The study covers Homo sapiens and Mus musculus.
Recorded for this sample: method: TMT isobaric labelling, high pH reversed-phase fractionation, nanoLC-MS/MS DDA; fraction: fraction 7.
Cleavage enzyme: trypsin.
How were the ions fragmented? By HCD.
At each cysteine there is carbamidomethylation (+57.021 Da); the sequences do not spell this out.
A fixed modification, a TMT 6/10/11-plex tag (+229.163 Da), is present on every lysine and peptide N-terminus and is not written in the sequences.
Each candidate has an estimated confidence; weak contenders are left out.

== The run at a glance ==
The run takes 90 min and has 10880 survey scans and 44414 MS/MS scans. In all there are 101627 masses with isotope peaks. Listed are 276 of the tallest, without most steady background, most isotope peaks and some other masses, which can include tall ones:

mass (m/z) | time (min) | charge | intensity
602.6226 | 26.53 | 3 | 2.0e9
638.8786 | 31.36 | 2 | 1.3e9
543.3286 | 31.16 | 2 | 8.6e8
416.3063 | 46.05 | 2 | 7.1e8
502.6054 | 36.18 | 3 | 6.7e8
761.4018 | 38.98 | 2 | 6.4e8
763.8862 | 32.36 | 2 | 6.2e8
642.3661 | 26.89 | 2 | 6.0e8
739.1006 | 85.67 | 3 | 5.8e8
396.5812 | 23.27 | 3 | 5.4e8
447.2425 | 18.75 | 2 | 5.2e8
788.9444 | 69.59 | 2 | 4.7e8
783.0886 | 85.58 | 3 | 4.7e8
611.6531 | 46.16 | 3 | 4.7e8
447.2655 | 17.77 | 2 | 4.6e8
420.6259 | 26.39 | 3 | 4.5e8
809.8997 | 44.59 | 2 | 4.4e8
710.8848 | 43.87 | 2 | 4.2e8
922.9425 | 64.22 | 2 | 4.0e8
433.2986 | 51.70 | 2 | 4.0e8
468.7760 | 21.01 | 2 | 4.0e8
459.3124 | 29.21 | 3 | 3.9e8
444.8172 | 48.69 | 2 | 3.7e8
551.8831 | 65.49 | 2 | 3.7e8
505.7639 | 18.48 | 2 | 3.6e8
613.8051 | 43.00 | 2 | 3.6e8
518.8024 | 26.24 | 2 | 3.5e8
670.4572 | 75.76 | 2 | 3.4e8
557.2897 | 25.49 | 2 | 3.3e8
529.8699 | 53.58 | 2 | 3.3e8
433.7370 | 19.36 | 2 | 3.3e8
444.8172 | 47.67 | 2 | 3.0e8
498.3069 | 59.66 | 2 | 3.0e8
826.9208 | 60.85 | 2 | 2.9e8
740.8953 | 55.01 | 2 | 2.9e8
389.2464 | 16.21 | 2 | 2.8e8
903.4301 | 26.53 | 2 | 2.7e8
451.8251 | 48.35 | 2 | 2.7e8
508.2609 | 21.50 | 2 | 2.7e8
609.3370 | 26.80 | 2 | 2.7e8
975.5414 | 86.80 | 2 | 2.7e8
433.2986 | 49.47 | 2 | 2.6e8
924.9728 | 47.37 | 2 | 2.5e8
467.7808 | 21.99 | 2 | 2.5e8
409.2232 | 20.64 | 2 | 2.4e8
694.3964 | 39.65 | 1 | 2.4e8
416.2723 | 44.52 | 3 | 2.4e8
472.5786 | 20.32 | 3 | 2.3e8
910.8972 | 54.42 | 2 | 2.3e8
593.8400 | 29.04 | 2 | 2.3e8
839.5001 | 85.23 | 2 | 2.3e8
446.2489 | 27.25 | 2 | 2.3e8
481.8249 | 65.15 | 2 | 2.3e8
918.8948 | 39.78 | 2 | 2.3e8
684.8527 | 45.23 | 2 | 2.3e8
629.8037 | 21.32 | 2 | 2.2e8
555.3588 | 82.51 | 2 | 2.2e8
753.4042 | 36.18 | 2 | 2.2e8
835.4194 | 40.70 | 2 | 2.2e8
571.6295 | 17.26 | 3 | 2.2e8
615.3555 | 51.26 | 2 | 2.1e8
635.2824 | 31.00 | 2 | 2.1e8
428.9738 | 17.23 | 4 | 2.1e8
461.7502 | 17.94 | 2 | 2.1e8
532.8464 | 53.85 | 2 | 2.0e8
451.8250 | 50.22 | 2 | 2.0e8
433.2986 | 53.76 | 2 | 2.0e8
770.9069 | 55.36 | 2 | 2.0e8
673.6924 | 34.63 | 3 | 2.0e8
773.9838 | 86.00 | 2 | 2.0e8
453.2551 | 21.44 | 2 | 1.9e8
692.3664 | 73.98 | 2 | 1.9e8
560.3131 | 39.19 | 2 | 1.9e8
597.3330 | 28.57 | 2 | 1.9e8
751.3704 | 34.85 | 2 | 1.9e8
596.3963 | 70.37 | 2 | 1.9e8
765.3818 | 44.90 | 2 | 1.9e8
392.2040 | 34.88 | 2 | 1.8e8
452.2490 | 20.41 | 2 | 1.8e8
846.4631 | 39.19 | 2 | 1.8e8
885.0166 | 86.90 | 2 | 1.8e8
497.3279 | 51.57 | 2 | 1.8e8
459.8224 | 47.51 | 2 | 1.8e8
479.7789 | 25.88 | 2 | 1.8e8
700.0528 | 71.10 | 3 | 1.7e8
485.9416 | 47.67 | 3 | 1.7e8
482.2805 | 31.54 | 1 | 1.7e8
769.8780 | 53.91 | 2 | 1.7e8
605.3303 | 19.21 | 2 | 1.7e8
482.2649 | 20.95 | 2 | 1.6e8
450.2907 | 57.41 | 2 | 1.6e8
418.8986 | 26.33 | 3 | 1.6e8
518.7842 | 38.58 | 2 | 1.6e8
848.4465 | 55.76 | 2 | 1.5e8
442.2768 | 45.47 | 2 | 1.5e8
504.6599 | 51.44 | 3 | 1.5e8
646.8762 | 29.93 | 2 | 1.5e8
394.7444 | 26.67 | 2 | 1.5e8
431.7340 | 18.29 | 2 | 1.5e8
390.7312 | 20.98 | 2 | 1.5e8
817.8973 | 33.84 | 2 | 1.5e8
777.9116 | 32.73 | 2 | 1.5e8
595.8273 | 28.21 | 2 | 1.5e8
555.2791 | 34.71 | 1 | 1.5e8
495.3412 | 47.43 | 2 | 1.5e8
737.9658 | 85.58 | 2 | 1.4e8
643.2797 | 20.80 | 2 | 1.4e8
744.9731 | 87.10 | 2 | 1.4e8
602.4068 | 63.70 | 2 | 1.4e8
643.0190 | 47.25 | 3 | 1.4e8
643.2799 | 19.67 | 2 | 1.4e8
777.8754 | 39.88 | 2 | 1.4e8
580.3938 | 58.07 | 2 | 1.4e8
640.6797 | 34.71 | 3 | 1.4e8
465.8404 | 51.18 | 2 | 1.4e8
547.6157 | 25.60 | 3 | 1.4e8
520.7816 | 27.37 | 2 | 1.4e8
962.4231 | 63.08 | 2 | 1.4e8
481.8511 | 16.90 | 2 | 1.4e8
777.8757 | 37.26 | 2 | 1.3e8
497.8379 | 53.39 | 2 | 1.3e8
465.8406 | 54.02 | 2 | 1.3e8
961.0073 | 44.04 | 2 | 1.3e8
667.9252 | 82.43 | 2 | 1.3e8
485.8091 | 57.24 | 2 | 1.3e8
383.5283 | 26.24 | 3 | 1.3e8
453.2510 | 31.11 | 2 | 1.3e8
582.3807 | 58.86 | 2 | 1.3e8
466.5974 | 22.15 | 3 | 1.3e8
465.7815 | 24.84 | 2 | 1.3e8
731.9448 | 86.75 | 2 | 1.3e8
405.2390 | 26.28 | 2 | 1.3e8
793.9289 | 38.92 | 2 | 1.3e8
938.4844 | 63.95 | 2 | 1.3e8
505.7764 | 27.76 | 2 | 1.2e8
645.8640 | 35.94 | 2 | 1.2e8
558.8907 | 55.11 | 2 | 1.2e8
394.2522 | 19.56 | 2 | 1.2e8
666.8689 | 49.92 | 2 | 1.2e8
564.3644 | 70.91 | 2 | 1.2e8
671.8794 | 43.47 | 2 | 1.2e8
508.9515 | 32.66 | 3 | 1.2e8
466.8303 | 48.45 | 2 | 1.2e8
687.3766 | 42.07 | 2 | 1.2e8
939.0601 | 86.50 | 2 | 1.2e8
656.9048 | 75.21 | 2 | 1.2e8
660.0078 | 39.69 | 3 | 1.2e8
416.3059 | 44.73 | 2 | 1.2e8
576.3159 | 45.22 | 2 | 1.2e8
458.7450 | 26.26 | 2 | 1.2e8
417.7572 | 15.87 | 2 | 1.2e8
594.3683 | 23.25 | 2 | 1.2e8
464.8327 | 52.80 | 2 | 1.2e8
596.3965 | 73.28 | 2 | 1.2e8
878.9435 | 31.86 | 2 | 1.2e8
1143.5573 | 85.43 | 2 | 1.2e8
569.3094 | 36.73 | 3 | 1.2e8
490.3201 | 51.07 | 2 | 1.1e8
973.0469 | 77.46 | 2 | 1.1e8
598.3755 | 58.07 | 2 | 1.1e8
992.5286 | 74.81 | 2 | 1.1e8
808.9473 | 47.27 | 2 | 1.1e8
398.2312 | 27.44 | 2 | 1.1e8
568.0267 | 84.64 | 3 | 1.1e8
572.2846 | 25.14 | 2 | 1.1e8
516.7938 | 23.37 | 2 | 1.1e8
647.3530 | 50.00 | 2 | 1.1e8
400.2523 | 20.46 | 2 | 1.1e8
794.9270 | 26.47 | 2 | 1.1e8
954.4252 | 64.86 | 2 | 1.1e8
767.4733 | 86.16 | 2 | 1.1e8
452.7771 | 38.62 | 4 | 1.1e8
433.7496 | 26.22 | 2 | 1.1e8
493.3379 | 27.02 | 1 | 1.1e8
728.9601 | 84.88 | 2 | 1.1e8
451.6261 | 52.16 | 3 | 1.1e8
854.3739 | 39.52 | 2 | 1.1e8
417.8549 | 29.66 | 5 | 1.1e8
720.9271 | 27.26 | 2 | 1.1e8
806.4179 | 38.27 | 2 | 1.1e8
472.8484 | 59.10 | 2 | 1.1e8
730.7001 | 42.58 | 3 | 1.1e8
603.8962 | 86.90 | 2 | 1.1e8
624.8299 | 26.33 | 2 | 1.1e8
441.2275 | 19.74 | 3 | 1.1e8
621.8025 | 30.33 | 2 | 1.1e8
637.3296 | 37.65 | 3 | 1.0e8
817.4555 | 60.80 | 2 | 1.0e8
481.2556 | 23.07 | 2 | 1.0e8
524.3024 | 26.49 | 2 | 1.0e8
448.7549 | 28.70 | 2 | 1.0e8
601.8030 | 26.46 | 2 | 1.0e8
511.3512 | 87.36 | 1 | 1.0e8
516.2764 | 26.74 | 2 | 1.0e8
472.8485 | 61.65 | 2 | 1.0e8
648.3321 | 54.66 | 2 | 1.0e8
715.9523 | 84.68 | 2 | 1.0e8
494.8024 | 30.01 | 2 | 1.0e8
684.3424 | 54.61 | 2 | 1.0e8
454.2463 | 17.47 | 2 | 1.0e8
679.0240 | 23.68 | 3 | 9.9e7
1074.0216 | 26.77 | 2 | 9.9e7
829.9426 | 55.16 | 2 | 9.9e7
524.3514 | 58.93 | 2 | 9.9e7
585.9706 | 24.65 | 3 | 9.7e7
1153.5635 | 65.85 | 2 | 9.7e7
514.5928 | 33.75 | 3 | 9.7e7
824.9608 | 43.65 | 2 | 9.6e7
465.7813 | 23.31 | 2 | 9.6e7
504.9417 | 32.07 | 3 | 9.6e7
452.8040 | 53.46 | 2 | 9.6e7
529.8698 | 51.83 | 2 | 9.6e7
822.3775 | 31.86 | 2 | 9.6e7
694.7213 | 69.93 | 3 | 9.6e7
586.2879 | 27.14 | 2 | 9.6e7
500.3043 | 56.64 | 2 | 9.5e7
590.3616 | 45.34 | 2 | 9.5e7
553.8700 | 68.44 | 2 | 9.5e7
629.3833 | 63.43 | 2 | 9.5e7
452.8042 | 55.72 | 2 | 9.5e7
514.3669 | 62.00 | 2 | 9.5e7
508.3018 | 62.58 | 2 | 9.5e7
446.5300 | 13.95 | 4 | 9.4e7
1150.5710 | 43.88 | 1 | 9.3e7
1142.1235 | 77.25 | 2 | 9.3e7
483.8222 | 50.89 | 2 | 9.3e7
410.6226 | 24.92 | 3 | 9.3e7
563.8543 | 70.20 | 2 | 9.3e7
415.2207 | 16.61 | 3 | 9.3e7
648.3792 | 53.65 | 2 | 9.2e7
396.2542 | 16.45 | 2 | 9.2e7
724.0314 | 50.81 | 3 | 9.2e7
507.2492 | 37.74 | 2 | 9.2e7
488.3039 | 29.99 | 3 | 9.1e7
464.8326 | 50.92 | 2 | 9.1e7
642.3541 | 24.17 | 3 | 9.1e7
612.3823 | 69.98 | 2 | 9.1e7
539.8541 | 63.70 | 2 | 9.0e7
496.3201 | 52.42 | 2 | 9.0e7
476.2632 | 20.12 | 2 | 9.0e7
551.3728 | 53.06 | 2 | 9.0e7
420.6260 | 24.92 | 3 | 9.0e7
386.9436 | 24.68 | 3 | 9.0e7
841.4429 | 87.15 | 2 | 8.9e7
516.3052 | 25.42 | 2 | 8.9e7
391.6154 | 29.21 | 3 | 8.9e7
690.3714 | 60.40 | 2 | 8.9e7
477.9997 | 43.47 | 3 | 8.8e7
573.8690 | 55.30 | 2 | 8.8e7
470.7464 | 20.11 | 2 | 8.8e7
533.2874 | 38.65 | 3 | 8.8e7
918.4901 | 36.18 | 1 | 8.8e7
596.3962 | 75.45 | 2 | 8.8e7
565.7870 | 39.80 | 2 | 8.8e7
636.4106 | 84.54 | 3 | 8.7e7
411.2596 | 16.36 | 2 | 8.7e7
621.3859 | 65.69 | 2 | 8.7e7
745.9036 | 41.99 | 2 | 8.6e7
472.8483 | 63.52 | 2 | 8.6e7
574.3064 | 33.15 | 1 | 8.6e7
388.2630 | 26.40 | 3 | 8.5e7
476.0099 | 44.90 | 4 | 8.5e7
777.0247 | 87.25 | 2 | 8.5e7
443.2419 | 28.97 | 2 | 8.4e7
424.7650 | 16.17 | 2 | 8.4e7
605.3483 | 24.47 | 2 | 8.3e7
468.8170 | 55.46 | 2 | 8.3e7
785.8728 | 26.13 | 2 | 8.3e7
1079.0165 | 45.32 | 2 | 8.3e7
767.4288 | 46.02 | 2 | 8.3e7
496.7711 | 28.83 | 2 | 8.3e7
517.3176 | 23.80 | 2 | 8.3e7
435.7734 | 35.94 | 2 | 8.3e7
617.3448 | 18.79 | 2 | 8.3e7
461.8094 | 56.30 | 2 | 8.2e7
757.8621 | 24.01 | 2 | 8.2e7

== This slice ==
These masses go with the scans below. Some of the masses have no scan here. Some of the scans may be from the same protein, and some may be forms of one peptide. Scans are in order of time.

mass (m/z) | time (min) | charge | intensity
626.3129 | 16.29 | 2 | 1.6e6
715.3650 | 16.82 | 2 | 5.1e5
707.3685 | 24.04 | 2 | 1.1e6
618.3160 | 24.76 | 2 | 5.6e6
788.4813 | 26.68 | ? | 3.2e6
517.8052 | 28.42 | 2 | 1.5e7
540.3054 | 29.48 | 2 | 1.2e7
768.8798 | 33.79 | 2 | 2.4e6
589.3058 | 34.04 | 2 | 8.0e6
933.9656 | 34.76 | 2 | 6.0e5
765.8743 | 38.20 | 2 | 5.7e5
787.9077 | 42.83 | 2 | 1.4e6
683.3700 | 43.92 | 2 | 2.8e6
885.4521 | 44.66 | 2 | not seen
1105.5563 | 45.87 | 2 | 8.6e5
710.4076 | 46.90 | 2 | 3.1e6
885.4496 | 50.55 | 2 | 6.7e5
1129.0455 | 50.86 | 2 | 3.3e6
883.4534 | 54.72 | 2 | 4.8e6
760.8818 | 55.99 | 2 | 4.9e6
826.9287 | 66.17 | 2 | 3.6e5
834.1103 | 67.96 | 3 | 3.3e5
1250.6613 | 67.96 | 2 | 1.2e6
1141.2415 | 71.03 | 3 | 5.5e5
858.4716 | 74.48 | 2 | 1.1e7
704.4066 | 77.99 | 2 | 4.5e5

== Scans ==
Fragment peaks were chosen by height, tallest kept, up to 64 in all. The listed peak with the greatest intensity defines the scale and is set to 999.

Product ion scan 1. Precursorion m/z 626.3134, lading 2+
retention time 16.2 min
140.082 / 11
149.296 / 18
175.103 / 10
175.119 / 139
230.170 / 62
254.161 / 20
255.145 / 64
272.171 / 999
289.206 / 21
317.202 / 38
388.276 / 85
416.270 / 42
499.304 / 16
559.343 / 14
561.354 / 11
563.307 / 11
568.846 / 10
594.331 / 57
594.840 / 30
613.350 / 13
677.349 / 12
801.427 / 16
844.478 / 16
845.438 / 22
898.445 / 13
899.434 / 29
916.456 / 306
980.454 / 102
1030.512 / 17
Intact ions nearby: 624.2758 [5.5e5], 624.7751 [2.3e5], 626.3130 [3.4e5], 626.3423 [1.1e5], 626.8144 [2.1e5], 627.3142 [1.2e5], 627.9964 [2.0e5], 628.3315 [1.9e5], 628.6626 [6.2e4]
Likeliest peptide: SVM(ox)NTSDPR, almost certain, 99%
Annotation: 175.119 -> y1 | 272.171 -> y2 | 317.202 -> b1 | 416.270 -> b2 | 563.307 -> b3 | 677.349 -> b4 | 980.454 -> b7 | 254.161 -> y2-H2O | 255.145 -> y2-NH3 | 499.304 -> b3-CH4SO | 613.350 -> b4-CH4SO | 801.427 -> b6-CH4SO | 916.456 -> b7-CH4SO | 289.206 -> a1 | 388.276 -> a2 | 230.170 -> intact tag

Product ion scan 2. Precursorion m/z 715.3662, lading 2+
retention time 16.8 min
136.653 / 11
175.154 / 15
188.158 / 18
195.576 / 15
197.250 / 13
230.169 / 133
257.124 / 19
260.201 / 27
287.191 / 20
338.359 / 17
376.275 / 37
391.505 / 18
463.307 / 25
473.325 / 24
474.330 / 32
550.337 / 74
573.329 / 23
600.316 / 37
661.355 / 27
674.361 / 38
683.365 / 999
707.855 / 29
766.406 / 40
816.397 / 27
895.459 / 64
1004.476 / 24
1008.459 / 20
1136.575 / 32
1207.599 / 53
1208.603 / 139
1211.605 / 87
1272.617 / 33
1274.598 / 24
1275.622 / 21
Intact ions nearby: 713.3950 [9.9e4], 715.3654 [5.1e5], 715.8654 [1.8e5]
Likeliest peptide: GM(ox)TESESSK, highly likely, 90%
Annotation: 376.275 -> y1 | 463.307 -> y2 | 550.337 -> y3 | 766.406 -> y5 | 895.459 -> y6 | 287.191 -> b1 | 600.316 -> b4-CH4SO | 816.397 -> b6-CH4SO | 683.365 -> precursor-CH4SO++ | 230.169 -> intact tag

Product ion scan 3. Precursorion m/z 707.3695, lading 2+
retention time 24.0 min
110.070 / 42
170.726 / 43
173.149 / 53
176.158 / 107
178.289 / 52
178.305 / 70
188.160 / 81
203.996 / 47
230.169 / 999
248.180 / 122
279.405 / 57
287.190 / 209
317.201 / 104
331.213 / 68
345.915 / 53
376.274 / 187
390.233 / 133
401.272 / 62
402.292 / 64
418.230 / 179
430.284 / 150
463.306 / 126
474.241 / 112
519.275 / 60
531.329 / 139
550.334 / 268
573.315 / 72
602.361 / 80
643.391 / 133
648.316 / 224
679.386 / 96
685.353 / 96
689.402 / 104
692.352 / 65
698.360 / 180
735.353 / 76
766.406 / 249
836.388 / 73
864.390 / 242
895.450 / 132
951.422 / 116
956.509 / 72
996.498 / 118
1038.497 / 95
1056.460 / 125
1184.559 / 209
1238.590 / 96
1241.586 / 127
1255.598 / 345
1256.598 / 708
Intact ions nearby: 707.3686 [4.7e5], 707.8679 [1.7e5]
Relative to scan 2, this peptide measures about 15.99 Da lighter. The peaks in common include that scan's b1, y1, y2, y3, y5 and y6.
Likeliest peptide: GMTESESSK, almost certain, 99%
Annotation: 376.274 -> y1 | 463.306 -> y2 | 550.334 -> y3 | 679.386 -> y4 | 766.406 -> y5 | 895.450 -> y6 | 996.498 -> y7 | 287.190 -> b1 | 418.230 -> b2 | 519.275 -> b3 | 648.316 -> b4 | 735.353 -> b5 | 864.390 -> b6 | 951.422 -> b7 | 390.233 -> a2 | 698.360 -> precursor-H2O++ | 230.169 -> intact tag

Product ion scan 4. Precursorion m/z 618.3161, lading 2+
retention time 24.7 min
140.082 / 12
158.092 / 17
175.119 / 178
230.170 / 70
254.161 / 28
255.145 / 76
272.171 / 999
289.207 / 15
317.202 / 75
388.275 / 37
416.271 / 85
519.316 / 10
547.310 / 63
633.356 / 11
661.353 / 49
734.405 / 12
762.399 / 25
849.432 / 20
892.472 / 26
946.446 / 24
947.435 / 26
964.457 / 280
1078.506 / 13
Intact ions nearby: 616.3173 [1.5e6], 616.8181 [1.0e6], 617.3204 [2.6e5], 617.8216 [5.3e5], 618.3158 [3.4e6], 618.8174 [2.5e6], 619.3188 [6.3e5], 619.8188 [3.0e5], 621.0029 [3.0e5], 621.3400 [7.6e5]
Relative to scan 1, this peptide measures about 15.99 Da lighter. Recurring here: scan 1's b1, b2, y1 and y2. Shifted by that mass: scan 1's b3 to 547.310, b4 to 661.353, b7 to 964.457.
Likeliest peptide: SVMNTSDPR, almost certain, 99%
Annotation: 175.119 -> y1 | 272.171 -> y2 | 317.202 -> b1 | 416.271 -> b2 | 547.310 -> b3 | 661.353 -> b4 | 762.399 -> b5 | 849.432 -> b6 | 964.457 -> b7 | 158.092 -> y1-NH3 | 254.161 -> y2-H2O | 255.145 -> y2-NH3 | 946.446 -> b7-H2O | 947.435 -> b7-NH3 | 289.207 -> a1 | 388.275 -> a2 | 519.316 -> a3 | 633.356 -> a4 | 734.405 -> a5 | 230.170 -> intact tag

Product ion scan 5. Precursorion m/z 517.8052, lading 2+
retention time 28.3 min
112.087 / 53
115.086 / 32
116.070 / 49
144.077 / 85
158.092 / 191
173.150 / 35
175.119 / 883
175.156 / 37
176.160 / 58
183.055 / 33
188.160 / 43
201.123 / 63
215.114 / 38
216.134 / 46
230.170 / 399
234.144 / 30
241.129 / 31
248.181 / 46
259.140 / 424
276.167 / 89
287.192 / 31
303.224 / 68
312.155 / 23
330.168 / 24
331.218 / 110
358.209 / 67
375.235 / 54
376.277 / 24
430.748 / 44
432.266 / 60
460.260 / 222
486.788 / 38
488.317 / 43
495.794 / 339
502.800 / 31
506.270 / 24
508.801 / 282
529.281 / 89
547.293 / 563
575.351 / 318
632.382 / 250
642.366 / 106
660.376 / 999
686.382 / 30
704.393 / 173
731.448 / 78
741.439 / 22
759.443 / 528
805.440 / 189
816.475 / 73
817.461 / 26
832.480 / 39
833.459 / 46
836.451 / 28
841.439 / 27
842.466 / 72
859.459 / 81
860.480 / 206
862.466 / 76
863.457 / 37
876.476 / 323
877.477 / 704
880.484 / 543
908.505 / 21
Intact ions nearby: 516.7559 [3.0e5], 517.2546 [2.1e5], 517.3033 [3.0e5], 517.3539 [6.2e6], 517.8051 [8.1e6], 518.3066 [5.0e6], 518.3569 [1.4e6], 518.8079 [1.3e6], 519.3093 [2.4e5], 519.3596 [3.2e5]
Likeliest peptide: TESLVTR, almost certain, 99%
Annotation: 175.119 -> y1 | 276.167 -> y2 | 375.235 -> y3 | 488.317 -> y4 | 575.351 -> y5 | 704.393 -> y6 | 331.218 -> b1 | 460.260 -> b2 | 547.293 -> b3 | 660.376 -> b4 | 759.443 -> b5 | 158.092 -> y1-NH3 | 259.140 -> y2-NH3 | 358.209 -> y3-NH3 | 686.382 -> y6-H2O | 529.281 -> b3-H2O | 642.366 -> b4-H2O | 741.439 -> b5-H2O | 303.224 -> a1 | 432.266 -> a2 | 632.382 -> a4 | 731.448 -> a5 | 508.801 -> precursor-H2O++ | 201.123 -> SL internal | 312.155 -> ESL-H2O internal | 330.168 -> ESL internal | 112.087 -> immonium R-NH3 | 230.170 -> intact tag

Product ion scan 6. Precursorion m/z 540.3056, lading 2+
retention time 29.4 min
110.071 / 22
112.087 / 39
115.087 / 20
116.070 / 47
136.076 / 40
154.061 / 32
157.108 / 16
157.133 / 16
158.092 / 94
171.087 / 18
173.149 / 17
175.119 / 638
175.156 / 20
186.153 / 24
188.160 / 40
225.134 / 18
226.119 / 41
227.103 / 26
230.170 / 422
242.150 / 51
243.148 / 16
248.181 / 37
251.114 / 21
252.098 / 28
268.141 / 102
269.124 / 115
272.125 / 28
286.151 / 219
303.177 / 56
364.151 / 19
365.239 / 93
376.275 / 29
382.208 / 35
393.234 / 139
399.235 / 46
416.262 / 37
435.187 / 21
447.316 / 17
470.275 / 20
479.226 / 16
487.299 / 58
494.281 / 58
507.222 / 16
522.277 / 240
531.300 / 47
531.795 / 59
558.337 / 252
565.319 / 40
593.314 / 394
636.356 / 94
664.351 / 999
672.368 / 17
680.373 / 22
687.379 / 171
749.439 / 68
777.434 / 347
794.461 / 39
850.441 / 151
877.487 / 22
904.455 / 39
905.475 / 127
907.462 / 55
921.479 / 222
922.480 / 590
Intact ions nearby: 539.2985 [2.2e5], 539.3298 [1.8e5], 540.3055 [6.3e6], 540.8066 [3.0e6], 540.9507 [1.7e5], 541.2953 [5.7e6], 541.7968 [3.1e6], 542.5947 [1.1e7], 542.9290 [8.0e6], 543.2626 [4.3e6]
Likeliest peptide: YEAAIQR, almost certain, 99%
Annotation: 175.119 -> y1 | 303.177 -> y2 | 416.262 -> y3 | 487.299 -> y4 | 558.337 -> y5 | 687.379 -> y6 | 393.234 -> b1 | 522.277 -> b2 | 593.314 -> b3 | 664.351 -> b4 | 777.434 -> b5 | 157.108 -> y1-H2O | 158.092 -> y1-NH3 | 286.151 -> y2-NH3 | 399.235 -> y3-NH3 | 470.275 -> y4-NH3 | 365.239 -> a1 | 494.281 -> a2 | 565.319 -> a3 | 636.356 -> a4 | 749.439 -> a5 | 531.300 -> precursor-H2O++ | 531.795 -> precursor-NH3++ | 242.150 -> IQ internal | 272.125 -> EAA internal | 112.087 -> immonium R-NH3 | 136.076 -> immonium Y | 230.170 -> intact tag

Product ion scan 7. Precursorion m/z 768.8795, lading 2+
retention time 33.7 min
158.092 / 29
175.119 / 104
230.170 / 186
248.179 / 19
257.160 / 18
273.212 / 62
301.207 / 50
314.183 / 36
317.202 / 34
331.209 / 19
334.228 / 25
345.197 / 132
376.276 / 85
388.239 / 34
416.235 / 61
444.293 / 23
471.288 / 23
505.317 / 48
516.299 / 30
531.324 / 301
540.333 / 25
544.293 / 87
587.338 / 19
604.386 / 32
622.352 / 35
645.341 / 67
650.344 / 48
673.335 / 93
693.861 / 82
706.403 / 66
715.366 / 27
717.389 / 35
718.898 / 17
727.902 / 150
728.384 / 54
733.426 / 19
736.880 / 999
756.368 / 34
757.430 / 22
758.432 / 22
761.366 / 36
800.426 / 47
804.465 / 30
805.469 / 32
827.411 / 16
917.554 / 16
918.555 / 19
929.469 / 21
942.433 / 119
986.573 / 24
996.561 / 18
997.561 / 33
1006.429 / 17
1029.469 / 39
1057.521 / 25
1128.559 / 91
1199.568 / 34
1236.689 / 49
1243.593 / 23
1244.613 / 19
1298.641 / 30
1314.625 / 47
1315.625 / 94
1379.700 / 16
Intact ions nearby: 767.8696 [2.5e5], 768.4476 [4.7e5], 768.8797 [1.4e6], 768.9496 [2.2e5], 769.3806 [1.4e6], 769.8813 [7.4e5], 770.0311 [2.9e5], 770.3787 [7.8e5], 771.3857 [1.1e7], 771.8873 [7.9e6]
Likeliest peptide: DAQEM(ox)ADSLGVR, almost certain, 99%
Annotation: 175.119 -> y1 | 331.209 -> y3 | 444.293 -> y4 | 531.324 -> y5 | 717.389 -> y7 | 345.197 -> b1 | 416.235 -> b2 | 544.293 -> b3 | 673.335 -> b4 | 1006.429 -> b7 | 158.092 -> y1-NH3 | 257.160 -> y2-NH3 | 314.183 -> y3-NH3 | 800.426 -> y8-CH4SO | 929.469 -> y9-CH4SO | 1057.521 -> y10-CH4SO | 1128.559 -> y11-CH4SO | 756.368 -> b5-CH4SO | 827.411 -> b6-CH4SO | 942.433 -> b7-CH4SO | 1029.469 -> b8-CH4SO | 1199.568 -> b10-CH4SO | 1298.641 -> b11-CH4SO | 317.202 -> a1 | 388.239 -> a2 | 516.299 -> a3 | 645.341 -> a4 | 736.880 -> precursor-CH4SO++ | 230.170 -> intact tag

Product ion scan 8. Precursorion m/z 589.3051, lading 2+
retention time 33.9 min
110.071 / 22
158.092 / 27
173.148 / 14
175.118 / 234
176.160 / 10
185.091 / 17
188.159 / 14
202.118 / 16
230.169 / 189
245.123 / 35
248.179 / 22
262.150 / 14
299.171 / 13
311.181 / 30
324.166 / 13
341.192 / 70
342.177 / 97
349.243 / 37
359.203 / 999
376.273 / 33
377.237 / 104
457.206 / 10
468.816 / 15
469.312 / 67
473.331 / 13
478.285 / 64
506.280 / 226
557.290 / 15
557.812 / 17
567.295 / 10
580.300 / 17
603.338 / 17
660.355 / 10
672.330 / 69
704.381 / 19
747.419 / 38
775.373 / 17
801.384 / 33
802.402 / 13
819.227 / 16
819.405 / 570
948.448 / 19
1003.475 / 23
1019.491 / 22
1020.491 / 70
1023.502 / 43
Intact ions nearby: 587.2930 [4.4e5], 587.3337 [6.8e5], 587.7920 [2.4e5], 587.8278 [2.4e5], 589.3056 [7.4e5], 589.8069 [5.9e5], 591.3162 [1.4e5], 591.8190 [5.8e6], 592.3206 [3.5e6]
Likeliest peptide: FEPTDPSR, almost certain, 99%
Annotation: 175.118 -> y1 | 262.150 -> y2 | 359.203 -> y3 | 672.330 -> y6 | 377.237 -> b1 | 506.280 -> b2 | 603.338 -> b3 | 704.381 -> b4 | 819.405 -> b5 | 158.092 -> y1-NH3 | 245.123 -> y2-NH3 | 341.192 -> y3-H2O | 342.177 -> y3-NH3 | 457.206 -> y4-NH3 | 349.243 -> a1 | 478.285 -> a2 | 580.300 -> precursor-H2O++ | 185.091 -> PS internal | 230.169 -> intact tag

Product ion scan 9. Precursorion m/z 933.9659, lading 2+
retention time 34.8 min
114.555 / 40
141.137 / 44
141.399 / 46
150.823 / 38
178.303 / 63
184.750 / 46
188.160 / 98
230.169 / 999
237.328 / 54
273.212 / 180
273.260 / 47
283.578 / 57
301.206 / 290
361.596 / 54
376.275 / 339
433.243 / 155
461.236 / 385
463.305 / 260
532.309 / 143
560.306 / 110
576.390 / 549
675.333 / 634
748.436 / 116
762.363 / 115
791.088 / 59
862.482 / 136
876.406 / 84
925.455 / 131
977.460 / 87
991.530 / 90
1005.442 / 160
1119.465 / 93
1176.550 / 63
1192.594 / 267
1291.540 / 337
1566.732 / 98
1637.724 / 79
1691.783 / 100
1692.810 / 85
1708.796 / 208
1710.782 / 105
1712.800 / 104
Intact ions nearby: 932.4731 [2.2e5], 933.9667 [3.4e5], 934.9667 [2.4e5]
Likeliest peptide: ACVDSNENGDLSK, almost certain, 99%
Annotation: 376.275 -> y1 | 463.305 -> y2 | 576.390 -> y3 | 748.436 -> y5 | 862.482 -> y6 | 991.530 -> y7 | 1192.594 -> y9 | 1566.732 -> y12 | 301.206 -> b1 | 461.236 -> b2 | 560.306 -> b3 | 675.333 -> b4 | 762.363 -> b5 | 876.406 -> b6 | 1005.442 -> b7 | 1291.540 -> b10 | 273.212 -> a1 | 433.243 -> a2 | 532.309 -> a3 | 977.460 -> a7 | 925.455 -> precursor-NH3++ | 230.169 -> intact tag

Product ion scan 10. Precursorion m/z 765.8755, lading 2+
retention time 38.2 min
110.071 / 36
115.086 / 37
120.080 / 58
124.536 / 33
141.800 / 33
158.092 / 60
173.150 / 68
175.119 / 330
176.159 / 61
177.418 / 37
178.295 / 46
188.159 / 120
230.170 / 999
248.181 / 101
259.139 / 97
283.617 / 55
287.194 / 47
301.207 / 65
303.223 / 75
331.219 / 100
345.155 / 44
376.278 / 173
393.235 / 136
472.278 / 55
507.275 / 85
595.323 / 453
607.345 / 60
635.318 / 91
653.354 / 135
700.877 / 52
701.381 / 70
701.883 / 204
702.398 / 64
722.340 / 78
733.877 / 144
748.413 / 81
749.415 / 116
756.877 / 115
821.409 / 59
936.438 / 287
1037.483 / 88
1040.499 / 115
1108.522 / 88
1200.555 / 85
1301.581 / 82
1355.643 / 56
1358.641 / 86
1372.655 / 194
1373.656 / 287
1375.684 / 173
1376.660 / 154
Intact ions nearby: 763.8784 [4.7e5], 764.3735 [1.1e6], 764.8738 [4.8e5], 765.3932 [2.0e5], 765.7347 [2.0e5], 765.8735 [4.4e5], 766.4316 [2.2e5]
Likeliest peptide: TCGSSVDTAFTR, almost certain, 99%
Annotation: 175.119 -> y1 | 595.323 -> y5 | 1040.499 -> y10 | 331.219 -> b1 | 722.340 -> b5 | 821.409 -> b6 | 936.438 -> b7 | 1037.483 -> b8 | 1108.522 -> b9 | 158.092 -> y1-NH3 | 259.139 -> y2-NH3 | 303.223 -> a1 | 756.877 -> precursor-H2O++ | 120.080 -> immonium F | 230.170 -> intact tag

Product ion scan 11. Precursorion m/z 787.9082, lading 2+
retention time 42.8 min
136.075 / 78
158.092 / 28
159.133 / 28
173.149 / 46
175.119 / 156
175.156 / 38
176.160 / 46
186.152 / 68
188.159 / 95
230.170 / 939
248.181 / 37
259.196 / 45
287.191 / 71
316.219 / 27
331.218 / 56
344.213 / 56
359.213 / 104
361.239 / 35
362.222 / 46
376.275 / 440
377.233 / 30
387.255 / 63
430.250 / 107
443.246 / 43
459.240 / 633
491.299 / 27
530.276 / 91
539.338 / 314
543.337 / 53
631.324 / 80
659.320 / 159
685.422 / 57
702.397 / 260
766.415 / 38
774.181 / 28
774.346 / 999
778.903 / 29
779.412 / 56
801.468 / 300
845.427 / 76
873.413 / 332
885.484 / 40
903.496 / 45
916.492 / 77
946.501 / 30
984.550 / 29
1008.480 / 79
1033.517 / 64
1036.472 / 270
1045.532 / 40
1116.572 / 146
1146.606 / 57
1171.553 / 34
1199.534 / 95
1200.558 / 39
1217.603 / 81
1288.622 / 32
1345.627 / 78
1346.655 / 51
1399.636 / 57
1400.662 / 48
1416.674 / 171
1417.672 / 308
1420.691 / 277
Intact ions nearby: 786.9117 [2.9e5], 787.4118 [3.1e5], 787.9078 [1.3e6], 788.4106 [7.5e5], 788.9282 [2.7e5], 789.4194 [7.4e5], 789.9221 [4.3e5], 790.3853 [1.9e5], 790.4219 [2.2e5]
Likeliest peptide: GGDAEDVYYK, almost certain, 99%
Annotation: 376.275 -> y1 | 539.338 -> y2 | 702.397 -> y3 | 801.468 -> y4 | 916.492 -> y5 | 1045.532 -> y6 | 1116.572 -> y7 | 1288.622 -> y9 | 287.191 -> b1 | 344.213 -> b2 | 459.240 -> b3 | 530.276 -> b4 | 659.320 -> b5 | 774.346 -> b6 | 873.413 -> b7 | 1036.472 -> b8 | 1199.534 -> b9 | 259.196 -> a1 | 316.219 -> a2 | 631.324 -> a5 | 1008.480 -> a8 | 778.903 -> precursor-H2O++ | 136.075 -> immonium Y | 230.170 -> intact tag

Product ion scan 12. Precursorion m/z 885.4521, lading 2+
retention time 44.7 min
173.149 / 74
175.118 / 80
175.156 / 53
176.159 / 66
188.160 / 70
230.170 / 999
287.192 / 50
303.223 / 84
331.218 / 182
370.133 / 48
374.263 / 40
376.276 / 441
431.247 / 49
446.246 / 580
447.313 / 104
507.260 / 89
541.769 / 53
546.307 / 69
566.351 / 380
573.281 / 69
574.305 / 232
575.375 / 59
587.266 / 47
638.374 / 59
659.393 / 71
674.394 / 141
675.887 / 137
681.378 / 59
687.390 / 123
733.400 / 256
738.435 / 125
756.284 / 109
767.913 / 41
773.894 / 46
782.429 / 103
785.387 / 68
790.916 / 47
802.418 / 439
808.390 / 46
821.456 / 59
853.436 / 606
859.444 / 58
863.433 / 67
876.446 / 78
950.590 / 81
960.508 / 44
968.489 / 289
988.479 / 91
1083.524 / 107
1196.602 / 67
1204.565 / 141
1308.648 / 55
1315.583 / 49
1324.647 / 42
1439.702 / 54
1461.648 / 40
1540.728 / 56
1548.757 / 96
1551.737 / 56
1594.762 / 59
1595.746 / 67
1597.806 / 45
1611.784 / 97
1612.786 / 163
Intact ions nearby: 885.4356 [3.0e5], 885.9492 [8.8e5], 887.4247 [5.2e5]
Likeliest peptide: TDQLDGETDW(kyn)K, highly likely, 90%
Annotation: 376.276 -> y1 | 566.351 -> y2 | 681.378 -> y3 | 782.429 -> y4 | 968.489 -> y6 | 1083.524 -> y7 | 1196.602 -> y8 | 1439.702 -> y10 | 331.218 -> b1 | 446.246 -> b2 | 574.305 -> b3 | 687.390 -> b4 | 802.418 -> b5 | 859.444 -> b6 | 988.479 -> b7 | 1204.565 -> b9 | 785.387 -> b5-NH3 | 303.223 -> a1 | 546.307 -> a3 | 659.393 -> a4 | 876.446 -> precursor-H2O++ | 230.170 -> intact tag

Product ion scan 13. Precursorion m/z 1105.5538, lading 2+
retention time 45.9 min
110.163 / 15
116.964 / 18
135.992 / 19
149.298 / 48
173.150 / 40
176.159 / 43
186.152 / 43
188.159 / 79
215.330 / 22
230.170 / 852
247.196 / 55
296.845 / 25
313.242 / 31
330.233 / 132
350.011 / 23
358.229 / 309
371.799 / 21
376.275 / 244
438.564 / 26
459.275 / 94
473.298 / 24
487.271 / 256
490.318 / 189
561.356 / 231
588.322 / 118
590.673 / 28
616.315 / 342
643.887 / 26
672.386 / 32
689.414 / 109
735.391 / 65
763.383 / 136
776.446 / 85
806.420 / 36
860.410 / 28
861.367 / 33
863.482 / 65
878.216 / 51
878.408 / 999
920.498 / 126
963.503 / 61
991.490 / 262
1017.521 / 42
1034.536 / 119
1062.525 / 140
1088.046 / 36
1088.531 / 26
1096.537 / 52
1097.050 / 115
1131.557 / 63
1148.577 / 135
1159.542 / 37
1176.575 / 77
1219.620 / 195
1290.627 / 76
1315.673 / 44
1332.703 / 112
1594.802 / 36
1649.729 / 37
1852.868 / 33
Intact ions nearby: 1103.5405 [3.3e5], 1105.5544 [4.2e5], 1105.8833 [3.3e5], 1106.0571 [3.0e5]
Likeliest peptide: QEEFDIANNGSSQANK, almost certain, 99%
Annotation: 376.275 -> y1 | 490.318 -> y2 | 561.356 -> y3 | 689.414 -> y4 | 776.446 -> y5 | 863.482 -> y6 | 920.498 -> y7 | 1034.536 -> y8 | 1148.577 -> y9 | 1219.620 -> y10 | 1332.703 -> y11 | 1594.802 -> y13 | 1852.868 -> y15 | 358.229 -> b1 | 487.271 -> b2 | 616.315 -> b3 | 763.383 -> b4 | 878.408 -> b5 | 991.490 -> b6 | 1062.525 -> b7 | 1176.575 -> b8 | 1290.627 -> b9 | 473.298 -> y2-NH3 | 672.386 -> y4-NH3 | 1017.521 -> y8-NH3 | 1131.557 -> y9-NH3 | 1315.673 -> y11-NH3 | 1159.542 -> b8-NH3 | 330.233 -> a1 | 459.275 -> a2 | 588.322 -> a3 | 735.391 -> a4 | 963.503 -> a6 | 1097.050 -> precursor-NH3++ | 230.170 -> intact tag

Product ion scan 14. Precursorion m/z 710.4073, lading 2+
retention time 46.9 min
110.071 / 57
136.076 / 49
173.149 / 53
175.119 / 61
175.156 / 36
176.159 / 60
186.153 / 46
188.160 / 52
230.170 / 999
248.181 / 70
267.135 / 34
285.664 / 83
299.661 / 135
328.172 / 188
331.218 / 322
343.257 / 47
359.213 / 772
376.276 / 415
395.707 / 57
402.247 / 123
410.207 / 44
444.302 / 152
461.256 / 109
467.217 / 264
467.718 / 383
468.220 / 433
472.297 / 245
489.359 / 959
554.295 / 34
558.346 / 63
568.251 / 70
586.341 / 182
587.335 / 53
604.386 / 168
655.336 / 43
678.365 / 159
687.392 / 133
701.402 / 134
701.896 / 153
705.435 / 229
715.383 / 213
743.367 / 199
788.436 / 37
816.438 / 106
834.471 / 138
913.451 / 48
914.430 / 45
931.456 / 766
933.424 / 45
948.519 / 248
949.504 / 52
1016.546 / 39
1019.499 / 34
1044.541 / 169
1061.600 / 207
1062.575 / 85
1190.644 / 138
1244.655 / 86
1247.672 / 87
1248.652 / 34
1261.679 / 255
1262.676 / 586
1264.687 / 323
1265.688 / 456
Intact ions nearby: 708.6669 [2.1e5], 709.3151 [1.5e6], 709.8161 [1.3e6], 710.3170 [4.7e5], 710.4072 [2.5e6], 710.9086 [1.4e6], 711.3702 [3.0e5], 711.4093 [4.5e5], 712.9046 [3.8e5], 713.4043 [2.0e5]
Likeliest peptide: EINETDLK, almost certain, 99%
Annotation: 376.276 -> y1 | 489.359 -> y2 | 604.386 -> y3 | 705.435 -> y4 | 834.471 -> y5 | 948.519 -> y6 | 1061.600 -> y7 | 359.213 -> b1 | 472.297 -> b2 | 586.341 -> b3 | 715.383 -> b4 | 931.456 -> b6 | 1044.541 -> b7 | 913.451 -> b6-H2O | 914.430 -> b6-NH3 | 331.218 -> a1 | 444.302 -> a2 | 558.346 -> a3 | 687.392 -> a4 | 1016.546 -> a7 | 701.402 -> precursor-H2O++ | 701.896 -> precursor-NH3++ | 230.170 -> intact tag

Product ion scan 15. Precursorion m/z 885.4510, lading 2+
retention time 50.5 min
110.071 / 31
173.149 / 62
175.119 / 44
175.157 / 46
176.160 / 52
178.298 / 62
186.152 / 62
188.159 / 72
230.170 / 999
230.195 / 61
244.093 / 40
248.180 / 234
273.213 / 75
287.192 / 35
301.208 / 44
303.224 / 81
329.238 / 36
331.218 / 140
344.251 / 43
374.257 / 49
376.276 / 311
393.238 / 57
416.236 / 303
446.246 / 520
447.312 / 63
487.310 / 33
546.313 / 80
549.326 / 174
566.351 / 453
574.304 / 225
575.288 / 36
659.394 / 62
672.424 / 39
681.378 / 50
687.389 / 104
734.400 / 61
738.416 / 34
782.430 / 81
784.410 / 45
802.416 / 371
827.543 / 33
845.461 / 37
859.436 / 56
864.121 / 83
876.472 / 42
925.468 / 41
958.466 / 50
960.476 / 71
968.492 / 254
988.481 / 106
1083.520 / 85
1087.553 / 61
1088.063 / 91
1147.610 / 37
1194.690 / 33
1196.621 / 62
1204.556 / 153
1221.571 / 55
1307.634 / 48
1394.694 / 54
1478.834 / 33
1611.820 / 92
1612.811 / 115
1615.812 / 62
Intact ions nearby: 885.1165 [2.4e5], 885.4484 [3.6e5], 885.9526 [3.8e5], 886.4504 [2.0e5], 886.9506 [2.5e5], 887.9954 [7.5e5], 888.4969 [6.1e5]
Same precursor as scan 12, but 6 min later. Shared peaks include that scan's b7, b9, y1, y2, y3, y4, y6 and y7.
Likeliest peptide: TDQLDGETDW(kyn)K, highly likely, 90%
Annotation: 376.276 -> y1 | 566.351 -> y2 | 681.378 -> y3 | 782.430 -> y4 | 968.492 -> y6 | 1083.520 -> y7 | 331.218 -> b1 | 446.246 -> b2 | 574.304 -> b3 | 687.389 -> b4 | 802.416 -> b5 | 859.436 -> b6 | 988.481 -> b7 | 1204.556 -> b9 | 549.326 -> y2-NH3 | 1307.634 -> y9-NH3 | 784.410 -> b5-H2O | 303.224 -> a1 | 546.313 -> a3 | 659.394 -> a4 | 244.093 -> DQ internal | 230.170 -> intact tag

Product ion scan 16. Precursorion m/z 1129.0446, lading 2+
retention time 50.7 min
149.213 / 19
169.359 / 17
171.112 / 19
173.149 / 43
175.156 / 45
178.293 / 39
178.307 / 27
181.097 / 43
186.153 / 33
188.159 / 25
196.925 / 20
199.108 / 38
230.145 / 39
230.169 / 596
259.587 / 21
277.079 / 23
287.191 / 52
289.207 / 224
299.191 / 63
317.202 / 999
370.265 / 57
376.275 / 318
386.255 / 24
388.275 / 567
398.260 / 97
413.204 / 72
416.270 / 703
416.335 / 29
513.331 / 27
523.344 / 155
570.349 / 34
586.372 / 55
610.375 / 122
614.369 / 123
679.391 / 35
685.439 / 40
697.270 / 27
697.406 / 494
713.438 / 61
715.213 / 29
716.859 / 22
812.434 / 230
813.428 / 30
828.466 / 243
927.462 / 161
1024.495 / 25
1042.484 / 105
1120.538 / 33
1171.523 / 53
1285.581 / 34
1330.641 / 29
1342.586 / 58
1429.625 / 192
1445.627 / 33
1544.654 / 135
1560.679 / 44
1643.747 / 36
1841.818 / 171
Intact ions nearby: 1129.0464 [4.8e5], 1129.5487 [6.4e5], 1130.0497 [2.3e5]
Likeliest peptide: SVPTVDSGNEDDDSSFK, almost certain, 99%
Annotation: 376.275 -> y1 | 523.344 -> y2 | 610.375 -> y3 | 697.406 -> y4 | 812.434 -> y5 | 927.462 -> y6 | 1042.484 -> y7 | 1171.523 -> y8 | 1285.581 -> y9 | 1342.586 -> y10 | 1429.625 -> y11 | 1544.654 -> y12 | 1841.818 -> y15 | 317.202 -> b1 | 416.270 -> b2 | 614.369 -> b4 | 713.438 -> b5 | 828.466 -> b6 | 1330.641 -> b11 | 1560.679 -> b13 | 679.391 -> y4-H2O | 398.260 -> b2-H2O | 289.207 -> a1 | 388.275 -> a2 | 586.372 -> a4 | 685.439 -> a5 | 1120.538 -> precursor-NH3++ | 171.112 -> PT-CO internal | 181.097 -> PT-H2O internal | 199.108 -> PT internal | 413.204 -> PTVD internal | 230.169 -> intact tag

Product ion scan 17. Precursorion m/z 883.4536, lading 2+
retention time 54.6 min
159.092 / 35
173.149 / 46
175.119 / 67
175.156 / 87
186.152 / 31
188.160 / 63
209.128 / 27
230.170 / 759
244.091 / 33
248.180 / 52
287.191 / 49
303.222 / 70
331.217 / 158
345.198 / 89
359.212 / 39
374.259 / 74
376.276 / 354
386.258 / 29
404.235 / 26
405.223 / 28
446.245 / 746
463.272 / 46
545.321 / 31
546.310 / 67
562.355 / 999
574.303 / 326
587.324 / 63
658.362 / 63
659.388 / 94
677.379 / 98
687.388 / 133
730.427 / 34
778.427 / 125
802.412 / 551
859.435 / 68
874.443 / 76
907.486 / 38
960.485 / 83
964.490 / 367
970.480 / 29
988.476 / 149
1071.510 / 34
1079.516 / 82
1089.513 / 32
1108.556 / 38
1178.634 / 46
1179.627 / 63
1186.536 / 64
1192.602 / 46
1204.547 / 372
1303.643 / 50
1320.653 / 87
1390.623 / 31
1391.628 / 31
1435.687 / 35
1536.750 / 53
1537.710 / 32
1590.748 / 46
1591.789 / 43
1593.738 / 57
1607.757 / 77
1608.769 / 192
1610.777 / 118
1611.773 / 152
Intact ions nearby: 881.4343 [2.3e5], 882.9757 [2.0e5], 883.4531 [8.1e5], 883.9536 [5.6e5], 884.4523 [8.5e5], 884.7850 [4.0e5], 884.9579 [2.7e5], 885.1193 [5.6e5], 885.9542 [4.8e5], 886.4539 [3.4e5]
Relative to scan 15, the neutral mass is about 3.99 Da lighter. The peaks in common include that scan's b2, b3, b4, b5, b6, b7, b9 and y1. Shifted by that mass: that scan's y2 to 562.355, y3 to 677.379, y4 to 778.427, y6 to 964.490, y7 to 1079.516.
Likeliest peptide: TDQLDGETDWK, almost certain, 99%
Annotation: 376.276 -> y1 | 562.355 -> y2 | 677.379 -> y3 | 778.427 -> y4 | 964.490 -> y6 | 1079.516 -> y7 | 1192.602 -> y8 | 1320.653 -> y9 | 1435.687 -> y10 | 331.217 -> b1 | 446.245 -> b2 | 574.303 -> b3 | 687.388 -> b4 | 802.412 -> b5 | 859.435 -> b6 | 988.476 -> b7 | 1089.513 -> b8 | 1204.547 -> b9 | 1390.623 -> b10 | 545.321 -> y2-NH3 | 1303.643 -> y9-NH3 | 1071.510 -> b8-H2O | 1186.536 -> b9-H2O | 303.222 -> a1 | 546.310 -> a3 | 659.388 -> a4 | 960.485 -> a7 | 874.443 -> precursor-H2O++ | 244.091 -> DQ internal | 159.092 -> immonium W | 230.170 -> intact tag | 1391.628 -> b10 M+1

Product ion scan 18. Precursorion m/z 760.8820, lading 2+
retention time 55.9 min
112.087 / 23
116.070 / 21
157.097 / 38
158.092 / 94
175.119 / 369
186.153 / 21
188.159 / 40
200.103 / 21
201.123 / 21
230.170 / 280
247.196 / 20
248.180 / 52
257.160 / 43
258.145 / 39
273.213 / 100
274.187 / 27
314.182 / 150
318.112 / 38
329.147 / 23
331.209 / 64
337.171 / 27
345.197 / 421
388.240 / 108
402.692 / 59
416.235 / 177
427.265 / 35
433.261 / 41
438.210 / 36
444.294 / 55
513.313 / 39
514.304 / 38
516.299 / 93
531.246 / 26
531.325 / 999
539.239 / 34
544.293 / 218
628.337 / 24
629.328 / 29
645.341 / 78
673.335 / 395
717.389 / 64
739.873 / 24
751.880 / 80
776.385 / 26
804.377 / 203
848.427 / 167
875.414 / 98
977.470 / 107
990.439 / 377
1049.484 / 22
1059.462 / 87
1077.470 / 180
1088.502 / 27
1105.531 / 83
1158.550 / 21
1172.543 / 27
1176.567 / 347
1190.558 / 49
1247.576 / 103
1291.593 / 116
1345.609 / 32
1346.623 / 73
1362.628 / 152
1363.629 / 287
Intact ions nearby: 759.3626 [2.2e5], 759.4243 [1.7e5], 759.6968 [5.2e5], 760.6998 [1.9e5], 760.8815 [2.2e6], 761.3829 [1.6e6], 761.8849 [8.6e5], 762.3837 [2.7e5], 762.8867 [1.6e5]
Relative to scan 7, this peptide measures about 16.00 Da lighter. Shared peaks include that scan's b2, b3, b4, y1, y3, y4, y5 and y7. Moved by the same mass: scan 7's b7 to 990.439.
Likeliest peptide: DAQEMADSLGVR, almost certain, 99%
Annotation: 175.119 -> y1 | 274.187 -> y2 | 331.209 -> y3 | 444.294 -> y4 | 531.325 -> y5 | 717.389 -> y7 | 848.427 -> y8 | 977.470 -> y9 | 1105.531 -> y10 | 1176.567 -> y11 | 345.197 -> b1 | 416.235 -> b2 | 544.293 -> b3 | 673.335 -> b4 | 804.377 -> b5 | 875.414 -> b6 | 990.439 -> b7 | 1077.470 -> b8 | 1190.558 -> b9 | 1247.576 -> b10 | 158.092 -> y1-NH3 | 257.160 -> y2-NH3 | 314.182 -> y3-NH3 | 427.265 -> y4-NH3 | 513.313 -> y5-H2O | 514.304 -> y5-NH3 | 628.337 -> y6-H2O | 629.328 -> y6-NH3 | 1088.502 -> y10-NH3 | 1158.550 -> y11-H2O | 1059.462 -> b8-H2O | 1172.543 -> b9-H2O | 388.240 -> a2 | 516.299 -> a3 | 645.341 -> a4 | 776.385 -> a5 | 1049.484 -> a8 | 751.880 -> precursor-H2O++ | 157.097 -> GV internal | 200.103 -> AQ internal | 201.123 -> SL internal | 258.145 -> SLG internal | 318.112 -> MAD internal | 329.147 -> AQE internal | 112.087 -> immonium R-NH3 | 230.170 -> intact tag

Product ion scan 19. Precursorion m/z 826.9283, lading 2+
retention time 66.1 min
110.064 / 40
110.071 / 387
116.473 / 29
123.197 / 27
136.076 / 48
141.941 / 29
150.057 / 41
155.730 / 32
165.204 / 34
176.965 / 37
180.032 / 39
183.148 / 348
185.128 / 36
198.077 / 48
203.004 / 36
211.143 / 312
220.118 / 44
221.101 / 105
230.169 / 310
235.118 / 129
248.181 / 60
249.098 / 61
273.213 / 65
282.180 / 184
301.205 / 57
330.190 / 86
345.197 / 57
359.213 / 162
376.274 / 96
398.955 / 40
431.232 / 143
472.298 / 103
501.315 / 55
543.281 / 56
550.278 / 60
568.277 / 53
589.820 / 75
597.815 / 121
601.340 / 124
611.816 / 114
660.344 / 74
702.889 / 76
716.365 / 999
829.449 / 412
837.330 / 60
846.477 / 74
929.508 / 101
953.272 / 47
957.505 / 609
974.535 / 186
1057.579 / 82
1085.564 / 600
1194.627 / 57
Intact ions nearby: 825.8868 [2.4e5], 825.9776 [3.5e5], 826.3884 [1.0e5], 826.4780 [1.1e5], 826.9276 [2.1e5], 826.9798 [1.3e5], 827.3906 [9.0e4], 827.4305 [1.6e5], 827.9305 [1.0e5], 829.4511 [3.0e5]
Likeliest peptide: ELEDIQQHPLAM, almost certain, 99%
Annotation: 150.057 -> y1 | 431.232 -> y4 | 359.213 -> b1 | 472.298 -> b2 | 601.340 -> b3 | 716.365 -> b4 | 829.449 -> b5 | 957.505 -> b6 | 1085.564 -> b7 | 611.816 -> b8++ | 660.344 -> b9++ | 929.508 -> a6 | 183.148 -> PL-CO internal | 185.128 -> LA internal | 211.143 -> PL internal | 235.118 -> HP internal | 282.180 -> PLA internal | 110.071 -> immonium H | 230.169 -> intact tag

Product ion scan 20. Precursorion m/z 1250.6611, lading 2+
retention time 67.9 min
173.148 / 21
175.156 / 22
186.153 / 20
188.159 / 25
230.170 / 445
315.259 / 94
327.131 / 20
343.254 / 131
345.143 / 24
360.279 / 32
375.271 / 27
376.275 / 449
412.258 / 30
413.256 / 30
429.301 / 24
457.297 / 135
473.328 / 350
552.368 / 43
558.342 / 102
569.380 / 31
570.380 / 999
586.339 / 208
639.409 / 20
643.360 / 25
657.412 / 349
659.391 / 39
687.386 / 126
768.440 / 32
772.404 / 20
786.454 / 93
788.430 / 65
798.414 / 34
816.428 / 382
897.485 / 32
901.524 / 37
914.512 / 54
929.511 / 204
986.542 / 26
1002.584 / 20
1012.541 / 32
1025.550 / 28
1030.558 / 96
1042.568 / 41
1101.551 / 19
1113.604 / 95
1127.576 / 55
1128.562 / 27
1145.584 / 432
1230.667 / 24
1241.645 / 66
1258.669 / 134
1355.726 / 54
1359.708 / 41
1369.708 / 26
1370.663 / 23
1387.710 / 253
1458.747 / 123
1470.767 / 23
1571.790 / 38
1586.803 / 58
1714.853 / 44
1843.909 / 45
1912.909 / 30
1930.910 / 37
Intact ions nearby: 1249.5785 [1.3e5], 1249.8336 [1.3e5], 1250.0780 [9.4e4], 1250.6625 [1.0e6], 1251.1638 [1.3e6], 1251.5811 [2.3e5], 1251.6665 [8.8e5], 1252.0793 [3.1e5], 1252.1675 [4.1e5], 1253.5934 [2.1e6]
Likeliest peptide: LNETELTDLEAQQESPPK, almost certain, 99%
Annotation: 376.275 -> y1 | 473.328 -> y2 | 570.380 -> y3 | 657.412 -> y4 | 786.454 -> y5 | 914.512 -> y6 | 1042.568 -> y7 | 1113.604 -> y8 | 1355.726 -> y10 | 1470.767 -> y11 | 343.254 -> b1 | 457.297 -> b2 | 586.339 -> b3 | 687.386 -> b4 | 816.428 -> b5 | 929.511 -> b6 | 1030.558 -> b7 | 1145.584 -> b8 | 1258.669 -> b9 | 1387.710 -> b10 | 1458.747 -> b11 | 1586.803 -> b12 | 1714.853 -> b13 | 1843.909 -> b14 | 552.368 -> y3-H2O | 768.440 -> y5-H2O | 897.485 -> y6-NH3 | 1025.550 -> y7-NH3 | 798.414 -> b5-H2O | 1012.541 -> b7-H2O | 1127.576 -> b8-H2O | 1128.562 -> b8-NH3 | 1369.708 -> b10-H2O | 315.259 -> a1 | 429.301 -> a2 | 558.342 -> a3 | 659.391 -> a4 | 788.430 -> a5 | 1230.667 -> a9 | 1359.708 -> a10 | 1241.645 -> precursor-H2O++ | 230.170 -> intact tag

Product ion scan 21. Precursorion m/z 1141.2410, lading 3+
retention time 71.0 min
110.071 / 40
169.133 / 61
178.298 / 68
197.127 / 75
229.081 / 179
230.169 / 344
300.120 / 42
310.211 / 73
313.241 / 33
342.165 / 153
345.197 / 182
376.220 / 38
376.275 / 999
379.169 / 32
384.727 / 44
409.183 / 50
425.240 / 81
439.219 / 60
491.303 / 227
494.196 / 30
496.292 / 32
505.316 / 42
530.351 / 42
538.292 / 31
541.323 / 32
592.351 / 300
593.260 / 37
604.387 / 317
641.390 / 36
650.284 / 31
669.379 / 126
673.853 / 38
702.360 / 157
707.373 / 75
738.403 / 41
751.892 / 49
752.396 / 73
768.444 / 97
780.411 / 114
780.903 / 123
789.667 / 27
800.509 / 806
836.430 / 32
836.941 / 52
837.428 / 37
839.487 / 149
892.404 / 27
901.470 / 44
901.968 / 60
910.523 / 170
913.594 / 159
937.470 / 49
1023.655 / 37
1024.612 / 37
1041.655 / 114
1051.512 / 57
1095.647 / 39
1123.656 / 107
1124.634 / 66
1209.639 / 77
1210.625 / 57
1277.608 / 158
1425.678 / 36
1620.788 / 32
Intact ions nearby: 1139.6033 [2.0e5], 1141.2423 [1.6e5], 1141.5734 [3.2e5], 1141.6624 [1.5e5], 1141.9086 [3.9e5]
Likeliest peptide: DPVQVAAPSDHGVGIEPVFPENTEN(deam)SEK, almost certain, 99%
Annotation: 376.275 -> y1 | 505.316 -> y2 | 592.351 -> y3 | 707.373 -> y4 | 836.430 -> y5 | 937.470 -> y6 | 1051.512 -> y7 | 1277.608 -> y9 | 1620.788 -> y12 | 345.197 -> b1 | 541.323 -> b3 | 669.379 -> b4 | 768.444 -> b5 | 839.487 -> b6 | 910.523 -> b7 | 1209.639 -> b10 | 673.853 -> b11++ | 702.360 -> b12++ | 751.892 -> b13++ | 780.411 -> b14++ | 836.941 -> b15++ | 901.470 -> b16++ | 169.133 -> PV-CO internal | 197.127 -> PV internal | 300.120 -> PSD internal | 409.183 -> DHGV internal | 110.071 -> immonium H | 230.169 -> intact tag | 752.396 -> b13++ M+1 | 901.968 -> b16++ M+1

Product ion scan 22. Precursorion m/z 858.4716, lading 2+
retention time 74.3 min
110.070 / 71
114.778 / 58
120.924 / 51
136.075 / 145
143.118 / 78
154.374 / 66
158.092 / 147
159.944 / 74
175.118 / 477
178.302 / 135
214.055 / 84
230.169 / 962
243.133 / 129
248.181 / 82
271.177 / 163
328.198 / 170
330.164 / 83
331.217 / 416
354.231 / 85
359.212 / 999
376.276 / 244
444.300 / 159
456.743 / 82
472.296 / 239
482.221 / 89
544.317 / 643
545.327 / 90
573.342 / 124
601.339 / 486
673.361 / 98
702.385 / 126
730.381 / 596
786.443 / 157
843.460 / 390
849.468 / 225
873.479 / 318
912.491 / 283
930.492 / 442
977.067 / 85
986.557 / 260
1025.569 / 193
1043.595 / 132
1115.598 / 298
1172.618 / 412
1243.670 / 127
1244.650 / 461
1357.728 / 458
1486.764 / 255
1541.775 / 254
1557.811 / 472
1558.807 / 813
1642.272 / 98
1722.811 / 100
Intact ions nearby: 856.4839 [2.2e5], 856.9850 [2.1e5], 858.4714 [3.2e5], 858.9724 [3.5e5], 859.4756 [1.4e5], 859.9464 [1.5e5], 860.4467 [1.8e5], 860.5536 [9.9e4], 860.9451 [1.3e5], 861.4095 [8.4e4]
Likeliest peptide: ELEELSLEAQGIR, almost certain, 99%
Annotation: 175.118 -> y1 | 544.317 -> y5 | 673.361 -> y6 | 786.443 -> y7 | 873.479 -> y8 | 986.557 -> y9 | 1115.598 -> y10 | 1244.650 -> y11 | 1357.728 -> y12 | 359.212 -> b1 | 472.296 -> b2 | 601.339 -> b3 | 730.381 -> b4 | 843.460 -> b5 | 930.492 -> b6 | 1043.595 -> b7 | 1172.618 -> b8 | 1243.670 -> b9 | 158.092 -> y1-NH3 | 271.177 -> y2-NH3 | 328.198 -> y3-NH3 | 912.491 -> b6-H2O | 1025.569 -> b7-H2O | 331.217 -> a1 | 444.300 -> a2 | 573.342 -> a3 | 702.385 -> a4 | 849.468 -> precursor-H2O++ | 243.133 -> LE internal | 330.164 -> ELS internal | 230.169 -> intact tag

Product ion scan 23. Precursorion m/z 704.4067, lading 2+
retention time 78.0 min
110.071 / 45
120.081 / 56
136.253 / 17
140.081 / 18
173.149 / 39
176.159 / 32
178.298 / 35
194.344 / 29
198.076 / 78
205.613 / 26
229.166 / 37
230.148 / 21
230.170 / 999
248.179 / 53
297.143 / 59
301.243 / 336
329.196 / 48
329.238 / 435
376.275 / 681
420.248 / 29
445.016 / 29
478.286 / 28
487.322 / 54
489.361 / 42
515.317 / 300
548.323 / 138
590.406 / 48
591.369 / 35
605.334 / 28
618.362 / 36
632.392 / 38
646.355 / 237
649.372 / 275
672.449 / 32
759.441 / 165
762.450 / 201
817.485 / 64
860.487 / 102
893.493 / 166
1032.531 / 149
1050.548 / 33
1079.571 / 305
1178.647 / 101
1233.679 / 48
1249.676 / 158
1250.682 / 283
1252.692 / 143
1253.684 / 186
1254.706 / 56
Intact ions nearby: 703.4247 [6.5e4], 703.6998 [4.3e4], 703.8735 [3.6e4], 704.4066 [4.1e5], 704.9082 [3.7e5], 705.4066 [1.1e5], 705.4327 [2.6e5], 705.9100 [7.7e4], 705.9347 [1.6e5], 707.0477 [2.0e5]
Likeliest peptide: VWMLTGDK, almost certain, 99%
Annotation: 376.275 -> y1 | 548.323 -> y3 | 649.372 -> y4 | 762.450 -> y5 | 893.493 -> y6 | 1079.571 -> y7 | 329.238 -> b1 | 515.317 -> b2 | 646.355 -> b3 | 759.441 -> b4 | 860.487 -> b5 | 1032.531 -> b7 | 301.243 -> a1 | 487.322 -> a2 | 618.362 -> a3 | 230.170 -> intact tag

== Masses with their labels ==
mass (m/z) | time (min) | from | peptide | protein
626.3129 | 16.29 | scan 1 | SVM(ox)NTSDPR | Atp9a
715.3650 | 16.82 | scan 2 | GM(ox)TESESSK | Slc39a10
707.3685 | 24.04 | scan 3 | GMTESESSK | Slc39a10
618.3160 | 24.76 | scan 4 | SVMNTSDPR | Atp9a
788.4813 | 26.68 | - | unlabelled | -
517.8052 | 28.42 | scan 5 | TESLVTR | Slc3a2
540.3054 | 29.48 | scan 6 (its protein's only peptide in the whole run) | YEAAIQR | Map7d1 (rests on one peptide)
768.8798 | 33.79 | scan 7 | DAQEM(ox)ADSLGVR | Eif5b
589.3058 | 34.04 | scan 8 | FEPTDPSR | Slc4a7
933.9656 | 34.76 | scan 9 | ACVDSNENGDLSK | Tpp2
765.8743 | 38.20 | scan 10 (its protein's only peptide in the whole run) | TCGSSVDTAFTR | Vnn1 (rests on one peptide)
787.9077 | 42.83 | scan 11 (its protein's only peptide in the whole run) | GGDAEDVYYK | Adgrl3 (rests on one peptide)
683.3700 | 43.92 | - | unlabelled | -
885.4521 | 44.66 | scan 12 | TDQLDGETDW(kyn)K | Atp9a (or a close relative)
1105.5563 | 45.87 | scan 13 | QEEFDIANNGSSQANK | Tpp2
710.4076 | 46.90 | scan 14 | EINETDLK | Slc3a2
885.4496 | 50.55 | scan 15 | TDQLDGETDW(kyn)K | Atp9a (or a close relative)
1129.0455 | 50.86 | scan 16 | SVPTVDSGNEDDDSSFK | Eif5b
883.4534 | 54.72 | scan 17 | TDQLDGETDWK | Atp9a (or a close relative)
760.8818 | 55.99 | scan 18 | DAQEMADSLGVR | Eif5b
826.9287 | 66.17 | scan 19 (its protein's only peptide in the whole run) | ELEDIQQHPLAM | Camta1 (or a close relative) (rests on one peptide)
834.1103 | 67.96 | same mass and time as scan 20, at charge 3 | LNETELTDLEAQQESPPK | Slc39a10
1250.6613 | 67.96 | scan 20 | LNETELTDLEAQQESPPK | Slc39a10
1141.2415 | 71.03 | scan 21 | DPVQVAAPSDHGVGIEPVFPENTEN(deam)SEK | Tpp2
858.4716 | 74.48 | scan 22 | ELEELSLEAQGIR | Eif5b
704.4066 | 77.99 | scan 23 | VWMLTGDK | Atp9a

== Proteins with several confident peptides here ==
- Scans 1, 4, 12, 15, 17 and 23: 3 peptides of Probable phospholipid-transporting ATPase IIA (Atp9a, O70228). These scans cover residues 189-199, 282-290 and 673-680 of its 1047 residues. 1 of the peptides could also come from a close relative.
- Scans 2, 3 and 20: 2 peptides of Zinc transporter ZIP10 (Slc39a10, Q6P5F6). These scans cover residues 42-50 and 579-596 of its 833 residues.
- Scans 5 and 14: 2 peptides of Amino acid transporter heavy chain SLC3A2 (Slc3a2, P10852). These scans cover residues 164-171 and 309-315 of its 526 residues.
- Scans 7, 16, 18 and 22: 3 peptides of Eukaryotic translation initiation factor 5B (Eif5b, Q05D44). These scans cover residues 61-73, 209-225 and 1040-1051 of its 1216 residues.
- Scans 9, 13 and 21: 3 peptides of Tripeptidyl-peptidase 2 (Tpp2, Q64514). These scans cover residues 153-168, 208-220 and 537-564 of its 1262 residues.